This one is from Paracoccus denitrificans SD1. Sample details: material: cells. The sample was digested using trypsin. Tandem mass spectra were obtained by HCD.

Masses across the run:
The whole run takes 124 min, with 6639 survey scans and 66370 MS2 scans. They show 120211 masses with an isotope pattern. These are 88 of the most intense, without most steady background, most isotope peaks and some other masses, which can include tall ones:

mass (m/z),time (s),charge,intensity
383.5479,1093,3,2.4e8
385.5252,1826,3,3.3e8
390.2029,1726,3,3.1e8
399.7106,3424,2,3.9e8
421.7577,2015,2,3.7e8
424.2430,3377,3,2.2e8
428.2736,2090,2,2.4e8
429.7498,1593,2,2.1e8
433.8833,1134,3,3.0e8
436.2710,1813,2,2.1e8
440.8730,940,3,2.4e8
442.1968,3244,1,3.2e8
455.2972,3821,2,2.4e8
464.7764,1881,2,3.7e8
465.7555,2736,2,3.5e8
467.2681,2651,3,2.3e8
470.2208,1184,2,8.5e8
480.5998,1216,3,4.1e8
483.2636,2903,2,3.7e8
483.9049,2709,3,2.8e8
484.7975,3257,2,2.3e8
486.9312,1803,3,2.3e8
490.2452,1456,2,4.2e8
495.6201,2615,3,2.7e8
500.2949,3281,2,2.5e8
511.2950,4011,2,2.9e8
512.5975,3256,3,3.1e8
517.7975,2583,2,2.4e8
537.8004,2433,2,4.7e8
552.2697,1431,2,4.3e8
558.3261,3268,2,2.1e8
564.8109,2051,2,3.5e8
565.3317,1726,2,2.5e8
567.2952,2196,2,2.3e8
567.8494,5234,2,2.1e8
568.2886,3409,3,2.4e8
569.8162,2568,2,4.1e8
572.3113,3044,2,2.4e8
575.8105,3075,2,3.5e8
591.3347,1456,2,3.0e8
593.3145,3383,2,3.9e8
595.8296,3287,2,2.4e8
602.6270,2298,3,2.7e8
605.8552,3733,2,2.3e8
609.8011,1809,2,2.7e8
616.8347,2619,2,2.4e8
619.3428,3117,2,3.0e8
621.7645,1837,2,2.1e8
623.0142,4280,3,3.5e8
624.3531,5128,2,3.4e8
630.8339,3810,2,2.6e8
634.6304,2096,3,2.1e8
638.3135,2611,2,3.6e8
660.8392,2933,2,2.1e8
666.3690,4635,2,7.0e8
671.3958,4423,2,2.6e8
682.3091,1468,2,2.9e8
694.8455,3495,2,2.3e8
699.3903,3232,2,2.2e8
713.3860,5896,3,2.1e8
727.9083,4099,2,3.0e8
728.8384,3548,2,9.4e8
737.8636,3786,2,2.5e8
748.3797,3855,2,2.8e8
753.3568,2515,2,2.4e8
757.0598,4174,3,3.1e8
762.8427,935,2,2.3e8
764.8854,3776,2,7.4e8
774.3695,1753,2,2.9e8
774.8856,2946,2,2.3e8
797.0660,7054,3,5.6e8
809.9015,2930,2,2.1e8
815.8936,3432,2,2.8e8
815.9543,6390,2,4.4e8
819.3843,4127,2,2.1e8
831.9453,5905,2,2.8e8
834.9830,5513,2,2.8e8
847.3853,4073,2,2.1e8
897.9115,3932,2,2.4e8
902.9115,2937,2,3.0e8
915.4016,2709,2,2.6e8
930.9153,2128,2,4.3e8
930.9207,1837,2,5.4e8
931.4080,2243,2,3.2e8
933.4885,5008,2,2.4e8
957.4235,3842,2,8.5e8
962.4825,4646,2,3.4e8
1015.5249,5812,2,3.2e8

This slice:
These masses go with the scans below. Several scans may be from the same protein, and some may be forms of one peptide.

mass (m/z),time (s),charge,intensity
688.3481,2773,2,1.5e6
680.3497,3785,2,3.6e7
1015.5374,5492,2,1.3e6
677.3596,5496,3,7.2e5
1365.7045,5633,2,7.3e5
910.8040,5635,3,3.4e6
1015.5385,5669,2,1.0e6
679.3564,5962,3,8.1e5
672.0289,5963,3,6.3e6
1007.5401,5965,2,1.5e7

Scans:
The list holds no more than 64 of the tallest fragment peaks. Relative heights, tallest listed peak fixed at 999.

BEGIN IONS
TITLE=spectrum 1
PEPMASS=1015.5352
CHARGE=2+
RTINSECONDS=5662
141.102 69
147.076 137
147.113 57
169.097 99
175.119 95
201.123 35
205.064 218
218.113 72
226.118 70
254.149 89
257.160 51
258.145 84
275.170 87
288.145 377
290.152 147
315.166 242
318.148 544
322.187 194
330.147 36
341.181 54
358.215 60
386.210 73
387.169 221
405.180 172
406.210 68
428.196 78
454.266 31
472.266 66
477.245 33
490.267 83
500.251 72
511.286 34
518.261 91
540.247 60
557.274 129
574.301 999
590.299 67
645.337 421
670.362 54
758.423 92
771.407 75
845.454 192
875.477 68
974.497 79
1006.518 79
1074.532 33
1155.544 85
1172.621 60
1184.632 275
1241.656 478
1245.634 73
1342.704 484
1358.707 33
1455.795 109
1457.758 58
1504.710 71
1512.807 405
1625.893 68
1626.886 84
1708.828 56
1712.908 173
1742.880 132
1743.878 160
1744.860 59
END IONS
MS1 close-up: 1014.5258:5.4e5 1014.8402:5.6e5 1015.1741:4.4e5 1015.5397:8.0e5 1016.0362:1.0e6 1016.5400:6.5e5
Annotation:
y1: 147.113
y2: 275.170
y3: 406.210
y4: 477.245
y5: 574.301
y6: 645.337
y7: 758.423
y8: 845.454
y9: 974.497
y11: 1184.632
y12: 1241.656
y13: 1342.704
y14: 1455.795
y15: 1512.807
y16: 1625.893
b2: 205.064
b3: 318.148
b4: 405.180
b5: 518.261
y2-H2O: 257.160
y2-NH3: 258.145
b3-CH4SO: 254.149
b4-CH4SO: 341.181
b4-H2O: 387.169
b5-CH4SO: 454.266
b5-H2O: 500.251
b6-CH4SO: 511.286
b6-H2O: 557.274
b7-H2O: 670.362
b8-H2O: 771.407
a3: 290.152
a5: 490.267
internal-AP-CO: 141.102
internal-AP: 169.097
internal-IS: 201.123
internal-PAMQ: 428.196
y16 isotope: 1626.886
Proposed peptide: M[Oxidation]GISLGLTGPLESIAPAMQK (confidence 0.99)

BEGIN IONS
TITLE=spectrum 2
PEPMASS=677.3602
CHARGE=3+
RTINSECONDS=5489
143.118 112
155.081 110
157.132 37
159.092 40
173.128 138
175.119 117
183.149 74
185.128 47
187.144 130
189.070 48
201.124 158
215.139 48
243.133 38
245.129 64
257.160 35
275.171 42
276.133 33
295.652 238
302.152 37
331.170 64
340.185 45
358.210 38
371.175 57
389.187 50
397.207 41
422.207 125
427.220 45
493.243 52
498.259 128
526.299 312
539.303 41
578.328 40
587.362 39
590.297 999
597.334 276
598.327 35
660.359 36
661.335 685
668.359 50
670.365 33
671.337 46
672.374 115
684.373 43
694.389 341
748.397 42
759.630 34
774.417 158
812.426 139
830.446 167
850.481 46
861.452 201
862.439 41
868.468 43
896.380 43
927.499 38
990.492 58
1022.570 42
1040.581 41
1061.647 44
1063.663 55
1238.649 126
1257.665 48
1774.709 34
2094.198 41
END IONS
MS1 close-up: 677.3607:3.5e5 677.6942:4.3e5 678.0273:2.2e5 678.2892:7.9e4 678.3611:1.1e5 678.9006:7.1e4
Annotation:
y2: 275.171
y3: 422.207
y4: 493.243
y5: 590.297
y5++: 295.652
y6: 661.335
y6++: 331.170
y7: 774.417
y8: 861.452
y9: 990.492
y12: 1257.665
b2: 189.070
b3: 302.152
b4: 389.187
b7: 672.374
b9: 830.446
b10: 927.499
b11: 1040.581
y2-H2O: 257.160
y3-CH4SO: 358.210
y5-CH4SO: 526.299
y6-CH4SO: 597.334
y13-NH3++: 671.337
b4-H2O: 371.175
b9-H2O: 812.426
b11-H2O: 1022.570
b13-H2O: 1238.649
internal-GP: 155.081
internal-IA-CO: 157.132
internal-IS-CO: 173.128
internal-IA: 185.128
internal-LT-CO: 187.144
internal-IS: 201.124
internal-LT: 215.139
internal-LE: 243.133
internal-PLE: 340.185
internal-GPLE: 397.207
internal-PLES: 427.220
Proposed peptide: MGISLGLTGPLESIAPAM[Oxidation]QK (confidence 0.99)

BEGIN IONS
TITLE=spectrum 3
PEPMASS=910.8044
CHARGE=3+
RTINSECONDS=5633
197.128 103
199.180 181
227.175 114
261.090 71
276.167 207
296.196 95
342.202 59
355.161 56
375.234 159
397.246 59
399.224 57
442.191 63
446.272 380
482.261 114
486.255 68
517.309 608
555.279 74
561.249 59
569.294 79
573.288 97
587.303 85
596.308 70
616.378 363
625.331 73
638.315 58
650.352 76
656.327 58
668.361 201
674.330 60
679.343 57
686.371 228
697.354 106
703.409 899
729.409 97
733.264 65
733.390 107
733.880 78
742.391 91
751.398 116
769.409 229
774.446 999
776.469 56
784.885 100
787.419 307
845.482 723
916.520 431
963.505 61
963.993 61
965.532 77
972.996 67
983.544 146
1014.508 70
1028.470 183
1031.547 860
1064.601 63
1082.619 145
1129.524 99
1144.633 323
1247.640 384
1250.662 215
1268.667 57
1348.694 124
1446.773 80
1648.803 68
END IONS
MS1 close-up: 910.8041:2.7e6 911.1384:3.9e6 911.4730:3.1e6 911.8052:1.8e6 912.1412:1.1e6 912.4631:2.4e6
Annotation:
y2: 276.167
y3: 375.234
y4: 446.272
y5: 517.309
y6: 616.378
y7: 703.409
y8: 774.446
y9: 845.482
y10: 916.520
y11: 1031.547
y12: 1144.633
y13: 1247.640
y14: 1348.694
y17: 1648.803
b2: 227.175
b3: 342.202
b4: 399.224
b5: 486.255
b6: 587.303
b7: 686.371
b8: 787.419
b10: 983.544
b13: 1268.667
b6-H2O: 569.294
b7-H2O: 668.361
b8-H2O: 769.409
b10-H2O: 965.532
b11-H2O: 1064.601
b13-H2O: 1250.662
a2: 199.180
internal-PV: 197.128
internal-PVV: 296.196
internal-VTPV: 397.246
internal-PVVAD: 482.261
internal-PVVADN: 596.308
Proposed peptide: LLDGSTVTPVVADNTCIDAAASVAAVTR (confidence 0.90)

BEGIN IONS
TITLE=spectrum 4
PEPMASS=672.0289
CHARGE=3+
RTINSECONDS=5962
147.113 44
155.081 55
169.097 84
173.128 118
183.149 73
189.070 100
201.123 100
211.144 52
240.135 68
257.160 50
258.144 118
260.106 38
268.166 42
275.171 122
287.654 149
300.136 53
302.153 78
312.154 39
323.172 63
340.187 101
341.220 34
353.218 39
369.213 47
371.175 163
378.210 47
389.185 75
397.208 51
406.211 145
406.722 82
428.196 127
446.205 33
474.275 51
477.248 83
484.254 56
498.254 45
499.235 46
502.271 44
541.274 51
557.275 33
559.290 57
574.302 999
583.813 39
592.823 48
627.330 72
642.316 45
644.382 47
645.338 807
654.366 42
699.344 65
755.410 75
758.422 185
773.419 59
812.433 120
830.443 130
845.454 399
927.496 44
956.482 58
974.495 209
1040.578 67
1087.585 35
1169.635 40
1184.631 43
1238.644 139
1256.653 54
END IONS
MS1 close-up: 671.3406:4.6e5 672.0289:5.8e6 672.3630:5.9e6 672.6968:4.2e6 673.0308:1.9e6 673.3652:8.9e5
Against scan 1, the neutral mass is about 15.99 Da lighter. Shared peaks include scan 1's y3, y4, y5, y6, y7, y8, y9 and y11. Moved by the same mass: that scan's b2 to 189.070, b3 to 302.153, b4 to 389.185, b5 to 502.271.
Annotation:
y1: 147.113
y2: 275.171
y3: 406.211
y4: 477.248
y5: 574.302
y5++: 287.654
y6: 645.338
y6++: 323.172
y7: 758.422
y8: 845.454
y9: 974.495
y10: 1087.585
y11: 1184.631
y11++: 592.823
b2: 189.070
b3: 302.153
b4: 389.185
b5: 502.271
b6: 559.290
b8: 773.419
b9: 830.443
b10: 927.496
b11: 1040.578
b13: 1256.653
y2-H2O: 257.160
y2-NH3: 258.144
y5-NH3: 557.275
y9-H2O: 956.482
y11-H2O++: 583.813
b4-H2O: 371.175
b5-H2O: 484.254
b6-H2O: 541.274
b7-H2O: 654.366
b8-H2O: 755.410
b9-H2O: 812.433
b13-H2O: 1238.644
a5: 474.275
internal-GP: 155.081
internal-AP: 169.097
internal-IS-CO: 173.128
internal-PL-CO: 183.149
internal-IS: 201.123
internal-PL: 211.144
internal-APA: 240.135
internal-MQ: 260.106
internal-GPL: 268.166
internal-PAM: 300.136
internal-PLE: 340.187
internal-IAPA: 353.218
internal-LTGP: 369.213
internal-GPLE: 397.208
internal-PAMQ: 428.196
Proposed peptide: MGISLGLTGPLESIAPAMQK (confidence 0.99)

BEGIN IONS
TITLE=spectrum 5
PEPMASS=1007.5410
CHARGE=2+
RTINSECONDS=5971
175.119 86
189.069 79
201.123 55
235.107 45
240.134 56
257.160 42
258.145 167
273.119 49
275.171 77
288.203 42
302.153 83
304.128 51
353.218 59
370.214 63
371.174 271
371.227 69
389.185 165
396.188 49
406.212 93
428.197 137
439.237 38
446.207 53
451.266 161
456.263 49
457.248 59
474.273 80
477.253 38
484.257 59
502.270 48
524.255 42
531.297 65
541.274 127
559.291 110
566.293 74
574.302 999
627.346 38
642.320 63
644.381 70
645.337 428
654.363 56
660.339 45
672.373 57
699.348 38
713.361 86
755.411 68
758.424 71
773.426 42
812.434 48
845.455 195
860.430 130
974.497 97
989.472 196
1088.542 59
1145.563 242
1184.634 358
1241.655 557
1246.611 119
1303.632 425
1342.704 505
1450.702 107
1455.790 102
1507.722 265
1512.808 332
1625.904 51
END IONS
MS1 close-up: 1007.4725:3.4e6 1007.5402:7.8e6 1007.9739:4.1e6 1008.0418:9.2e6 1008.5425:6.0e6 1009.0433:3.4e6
Same neutral mass as scan 4, in a different charge state and at about the same time. Shared peaks include scan 4's y3, y4, y5, y6, y7, y8, y9 and y11.
Annotation:
y2: 275.171
y3: 406.212
y4: 477.253
y5: 574.302
y6: 645.337
y7: 758.424
y8: 845.455
y9: 974.497
y11: 1184.634
y12: 1241.655
y13: 1342.704
y14: 1455.790
y15: 1512.808
y16: 1625.904
b2: 189.069
b3: 302.153
b4: 389.185
b5: 502.270
b6: 559.291
b7: 672.373
b8: 773.426
y2-H2O: 257.160
y2-NH3: 258.145
b4-H2O: 371.174
b5-H2O: 484.257
b6-H2O: 541.274
b7-H2O: 654.363
b8-H2O: 755.411
b9-H2O: 812.434
a5: 474.273
a6: 531.297
a7: 644.381
internal-IS: 201.123
internal-APA: 240.134
internal-IAPA: 353.218
internal-GISL: 371.227
internal-PAMQ: 428.197
Proposed peptide: MGISLGLTGPLESIAPAMQK (confidence 0.99)
Another precursor seems to contribute: FSSGQGFGTGVEFFDYLR, charge 2, m/z 1007.47; its peaks: y1 175.119, b2 235.107, y2 288.203, y3 451.266, y4 566.293, y5 713.361, y6 860.430, y7 989.472, y8 1088.542, y9 1145.563, y10 1246.611, y11 1303.632, y12 1450.702, y13 1507.722

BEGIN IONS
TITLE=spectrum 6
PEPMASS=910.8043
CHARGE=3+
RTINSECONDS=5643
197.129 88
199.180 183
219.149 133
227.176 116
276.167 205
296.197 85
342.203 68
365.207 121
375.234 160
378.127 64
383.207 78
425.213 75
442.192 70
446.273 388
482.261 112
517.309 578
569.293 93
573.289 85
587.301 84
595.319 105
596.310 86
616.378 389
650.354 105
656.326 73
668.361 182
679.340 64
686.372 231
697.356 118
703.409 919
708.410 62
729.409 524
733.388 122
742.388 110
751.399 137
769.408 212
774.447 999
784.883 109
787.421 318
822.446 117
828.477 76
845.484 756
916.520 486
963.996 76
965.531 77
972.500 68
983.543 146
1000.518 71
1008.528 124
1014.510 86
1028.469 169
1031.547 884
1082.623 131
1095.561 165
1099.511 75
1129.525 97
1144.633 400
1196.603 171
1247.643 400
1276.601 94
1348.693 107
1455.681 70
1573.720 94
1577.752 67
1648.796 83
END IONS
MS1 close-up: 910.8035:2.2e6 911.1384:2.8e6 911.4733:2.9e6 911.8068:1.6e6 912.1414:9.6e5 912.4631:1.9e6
The same precursor as scan 3 and at about the same time. The peaks in common include that scan's y8, y9, y10, y11, y12, y13, y14 and y17.
Annotation:
y2: 276.167
y3: 375.234
y4: 446.273
y5: 517.309
y6: 616.378
y7: 703.409
y8: 774.447
y9: 845.484
y10: 916.520
y11: 1031.547
y12: 1144.633
y13: 1247.643
y14: 1348.693
y16: 1577.752
y17: 1648.796
y20++: 972.500
b2: 227.176
b3: 342.203
b6: 587.301
b7: 686.372
b8: 787.421
b10: 983.543
b6-H2O: 569.293
b7-H2O: 668.361
b8-H2O: 769.408
b10-H2O: 965.531
a2: 199.180
internal-PV: 197.129
internal-PVV: 296.197
internal-PVVAD: 482.261
Proposed peptide: LLDGSTVTPVVADNTCIDAAASVAAVTR (confidence 0.90)

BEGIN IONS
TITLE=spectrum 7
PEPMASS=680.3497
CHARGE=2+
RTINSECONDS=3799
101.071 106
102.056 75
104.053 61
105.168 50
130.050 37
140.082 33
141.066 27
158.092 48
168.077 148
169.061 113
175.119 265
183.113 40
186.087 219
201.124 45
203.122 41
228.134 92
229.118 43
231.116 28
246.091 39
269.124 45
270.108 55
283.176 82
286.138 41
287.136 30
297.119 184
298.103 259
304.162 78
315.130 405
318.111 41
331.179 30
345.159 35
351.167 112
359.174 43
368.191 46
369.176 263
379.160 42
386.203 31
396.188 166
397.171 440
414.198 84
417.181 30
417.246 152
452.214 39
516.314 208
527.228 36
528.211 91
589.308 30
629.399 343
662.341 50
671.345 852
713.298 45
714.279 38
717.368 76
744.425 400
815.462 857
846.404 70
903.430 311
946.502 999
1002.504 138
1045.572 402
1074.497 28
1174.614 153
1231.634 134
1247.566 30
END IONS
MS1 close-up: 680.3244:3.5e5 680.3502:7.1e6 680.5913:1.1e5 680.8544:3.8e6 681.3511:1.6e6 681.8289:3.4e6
Annotation:
y1: 175.119
y2: 304.162
y3: 417.246
y4: 516.314
y5: 629.399
y6: 744.425
y7: 815.462
y8: 946.502
y9: 1045.572
y10: 1174.614
y11: 1231.634
b2: 186.087
b3: 315.130
b4: 414.198
b2-H2O: 168.077
b2-NH3: 169.061
b3-H2O: 297.119
b3-NH3: 298.103
b4-H2O: 396.188
b4-NH3: 397.171
b5-H2O: 527.228
b5-NH3: 528.211
b7-H2O: 713.298
b7-NH3: 714.279
a1: 101.071
a2: 158.092
a3: 287.136
a4: 386.203
parent-H2O++: 671.345
internal-EV-CO: 201.124
internal-VM-CO: 203.122
internal-EV: 229.118
internal-VM: 231.116
internal-GEV: 286.138
internal-MAD: 318.111
internal-GEVM: 417.181
immonium E: 102.056
immonium M: 104.053
Proposed peptide: QGEVMADIVLER (confidence 0.99)

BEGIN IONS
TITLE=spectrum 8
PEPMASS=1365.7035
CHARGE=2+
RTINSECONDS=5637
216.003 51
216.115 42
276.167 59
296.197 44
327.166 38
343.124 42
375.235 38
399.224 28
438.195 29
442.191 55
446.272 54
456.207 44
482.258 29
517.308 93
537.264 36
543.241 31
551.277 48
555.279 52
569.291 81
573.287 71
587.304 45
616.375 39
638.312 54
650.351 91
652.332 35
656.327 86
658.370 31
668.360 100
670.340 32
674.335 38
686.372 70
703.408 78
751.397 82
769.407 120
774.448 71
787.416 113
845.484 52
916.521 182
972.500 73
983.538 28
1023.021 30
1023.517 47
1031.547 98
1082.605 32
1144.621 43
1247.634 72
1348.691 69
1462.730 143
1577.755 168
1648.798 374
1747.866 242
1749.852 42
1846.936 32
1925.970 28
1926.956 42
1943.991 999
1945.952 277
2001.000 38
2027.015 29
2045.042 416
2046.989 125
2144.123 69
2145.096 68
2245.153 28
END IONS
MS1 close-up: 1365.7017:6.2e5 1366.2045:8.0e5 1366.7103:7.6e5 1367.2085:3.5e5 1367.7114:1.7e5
Same neutral mass as scan 3, in a different charge state and at about the same time. Shared peaks include that scan's y7, y8, y9, y10, y11, y13, y14 and y17.
Annotation:
y2: 276.167
y3: 375.235
y4: 446.272
y5: 517.308
y6: 616.375
y7: 703.408
y8: 774.448
y9: 845.484
y10: 916.521
y11: 1031.547
y13: 1247.634
y14: 1348.691
y15: 1462.730
y16: 1577.755
y17: 1648.798
y18: 1747.866
y19: 1846.936
y20: 1943.991
y20++: 972.500
y21: 2045.042
y21++: 1023.021
y23: 2245.153
b4: 399.224
b6: 587.304
b7: 686.372
b8: 787.416
b10: 983.538
b11: 1082.605
y20-H2O: 1925.970
y20-NH3: 1926.956
y21-H2O: 2027.015
b6-H2O: 569.291
b7-H2O: 668.360
b8-H2O: 769.407
internal-PVV: 296.197
internal-PVVAD: 482.258
y21++ isotope: 1023.517
Proposed peptide: LLDGSTVTPVVADNTCIDAAASVAAVTR (confidence 0.90)

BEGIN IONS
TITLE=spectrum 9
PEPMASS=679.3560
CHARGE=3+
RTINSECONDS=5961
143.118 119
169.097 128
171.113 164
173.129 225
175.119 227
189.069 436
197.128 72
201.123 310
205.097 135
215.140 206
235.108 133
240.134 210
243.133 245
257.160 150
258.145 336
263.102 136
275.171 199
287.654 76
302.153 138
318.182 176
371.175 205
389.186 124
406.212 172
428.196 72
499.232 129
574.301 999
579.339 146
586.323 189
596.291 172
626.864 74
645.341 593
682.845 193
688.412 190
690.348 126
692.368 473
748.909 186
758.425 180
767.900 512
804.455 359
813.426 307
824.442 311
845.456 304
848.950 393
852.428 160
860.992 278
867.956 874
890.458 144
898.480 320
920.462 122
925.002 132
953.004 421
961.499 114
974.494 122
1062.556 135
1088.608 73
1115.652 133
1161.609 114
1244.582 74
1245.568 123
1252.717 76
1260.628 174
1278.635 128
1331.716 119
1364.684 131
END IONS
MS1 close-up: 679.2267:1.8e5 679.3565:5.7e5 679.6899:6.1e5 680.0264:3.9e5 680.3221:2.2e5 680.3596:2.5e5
Annotation: -
Proposed peptide: not identified

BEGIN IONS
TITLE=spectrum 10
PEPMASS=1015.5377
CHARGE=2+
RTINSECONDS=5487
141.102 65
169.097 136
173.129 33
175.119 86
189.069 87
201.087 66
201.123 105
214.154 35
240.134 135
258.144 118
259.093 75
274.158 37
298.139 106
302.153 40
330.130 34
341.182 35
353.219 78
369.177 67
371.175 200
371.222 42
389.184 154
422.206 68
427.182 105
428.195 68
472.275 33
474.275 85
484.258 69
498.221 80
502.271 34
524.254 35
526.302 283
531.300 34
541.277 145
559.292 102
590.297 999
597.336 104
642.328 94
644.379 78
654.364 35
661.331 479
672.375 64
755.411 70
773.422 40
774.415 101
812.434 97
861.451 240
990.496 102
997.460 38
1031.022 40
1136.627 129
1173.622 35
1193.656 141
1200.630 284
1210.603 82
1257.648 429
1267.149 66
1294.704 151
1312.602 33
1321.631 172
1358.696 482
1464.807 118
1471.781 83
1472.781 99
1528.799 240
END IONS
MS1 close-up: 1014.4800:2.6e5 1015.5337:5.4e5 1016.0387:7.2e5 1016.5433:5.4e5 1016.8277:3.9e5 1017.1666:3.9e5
The same neutral mass as scan 2, in a different charge state and at about the same time. Shared peaks include scan 2's b7, y3, y5, y6, y7, y8, y9 and y12.
Annotation:
y3: 422.206
y5: 590.297
y6: 661.331
y7: 774.415
y8: 861.451
y9: 990.496
y11: 1200.630
y12: 1257.648
y13: 1358.696
y14: 1471.781
y15: 1528.799
b2: 189.069
b3: 302.153
b4: 389.184
b5: 502.271
b6: 559.292
b7: 672.375
b8: 773.422
y2-NH3: 258.144
y6-CH4SO: 597.336
y11-CH4SO: 1136.627
y12-CH4SO: 1193.656
y13-CH4SO: 1294.704
y15-CH4SO: 1464.807
b4-H2O: 371.175
b5-H2O: 484.258
b6-H2O: 541.277
b7-H2O: 654.364
b8-H2O: 755.411
b9-H2O: 812.434
a3: 274.158
a5: 474.275
a7: 644.379
internal-AP-CO: 141.102
internal-AP: 169.097
internal-IS-CO: 173.129
internal-IS: 201.123
internal-APA: 240.134
internal-IAPA: 353.219
y14 isotope: 1472.781
Proposed peptide: MGISLGLTGPLESIAPAM[Oxidation]QK (confidence 0.99)

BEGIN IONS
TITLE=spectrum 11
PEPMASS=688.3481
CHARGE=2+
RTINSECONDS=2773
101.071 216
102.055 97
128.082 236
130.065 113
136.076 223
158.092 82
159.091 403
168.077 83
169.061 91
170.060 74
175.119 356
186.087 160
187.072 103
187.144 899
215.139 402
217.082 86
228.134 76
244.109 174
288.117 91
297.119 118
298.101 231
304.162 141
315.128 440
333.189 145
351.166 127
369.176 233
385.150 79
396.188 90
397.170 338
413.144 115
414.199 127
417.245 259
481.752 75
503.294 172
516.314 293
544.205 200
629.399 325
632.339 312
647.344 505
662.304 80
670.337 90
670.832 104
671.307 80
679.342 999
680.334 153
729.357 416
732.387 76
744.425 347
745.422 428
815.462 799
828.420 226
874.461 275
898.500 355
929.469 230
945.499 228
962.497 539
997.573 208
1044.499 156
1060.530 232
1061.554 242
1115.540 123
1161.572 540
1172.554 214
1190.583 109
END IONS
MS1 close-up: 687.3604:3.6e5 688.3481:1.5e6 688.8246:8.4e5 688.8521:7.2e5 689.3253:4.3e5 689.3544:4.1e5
Relative to scan 7, this peptide measures about 16.00 Da heavier. The peaks in common include scan 7's b4, y1, y2, y3, y4, y5, y6 and y7. Moved by the same mass: that scan's y8 to 962.497.
Annotation:
y1: 175.119
y2: 304.162
y3: 417.245
y4: 516.314
y5: 629.399
y6: 744.425
y7: 815.462
y8: 962.497
y8++: 481.752
b2: 186.087
b3: 315.128
b4: 414.199
y8-CH4SO: 898.500
y9-CH4SO: 997.573
b2-H2O: 168.077
b2-NH3: 169.061
b3-H2O: 297.119
b3-NH3: 298.101
b4-H2O: 396.188
b4-NH3: 397.170
b5-NH3: 544.205
a1: 101.071
a2: 158.092
parent-H2O++: 679.342
internal-GE: 187.072
immonium E: 102.055
Proposed peptide: QGEVM[Oxidation]ADIVLER (confidence 0.99)
Another precursor seems to contribute: TLTDAEIEAVSAR, charge 2, m/z 688.36; its peaks: b2 215.139, y3 333.189, y5 503.294, y6 632.339, y7 745.422, y8 874.461, y9 945.499, y10 1060.530, y11 1161.572

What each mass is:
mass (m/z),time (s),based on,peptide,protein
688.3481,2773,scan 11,QGEVM[Oxidation]ADIVLER,"Amino acid/amide ABC transporter substrate-binding protein, HAAT family (A1B904)"
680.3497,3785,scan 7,QGEVMADIVLER,"Amino acid/amide ABC transporter substrate-binding protein, HAAT family (A1B904)"
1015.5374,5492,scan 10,MGISLGLTGPLESIAPAM[Oxidation]QK,"Amino acid/amide ABC transporter substrate-binding protein, HAAT family (A1B904)"
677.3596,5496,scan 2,MGISLGLTGPLESIAPAM[Oxidation]QK,"Amino acid/amide ABC transporter substrate-binding protein, HAAT family (A1B904)"
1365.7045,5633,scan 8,LLDGSTVTPVVADNTCIDAAASVAAVTR,"Amino acid/amide ABC transporter substrate-binding protein, HAAT family (A1B904)"
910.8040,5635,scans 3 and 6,LLDGSTVTPVVADNTCIDAAASVAAVTR,"Amino acid/amide ABC transporter substrate-binding protein, HAAT family (A1B904)"
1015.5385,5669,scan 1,M[Oxidation]GISLGLTGPLESIAPAMQK,"Amino acid/amide ABC transporter substrate-binding protein, HAAT family (A1B904)"
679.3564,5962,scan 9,not assigned,-
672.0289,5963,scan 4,MGISLGLTGPLESIAPAMQK,"Amino acid/amide ABC transporter substrate-binding protein, HAAT family (A1B904)"
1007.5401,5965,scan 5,MGISLGLTGPLESIAPAMQK,"Amino acid/amide ABC transporter substrate-binding protein, HAAT family (A1B904)"

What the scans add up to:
- Scans 1, 2, 3, 4, 5, 6, 7, 8, 10 and 11: 3 peptides of Amino acid/amide ABC transporter substrate-binding protein, HAAT family (Pden_3932, A1B904). These scans cover residues 25-44, 59-86 and 149-160 of its 394 residues.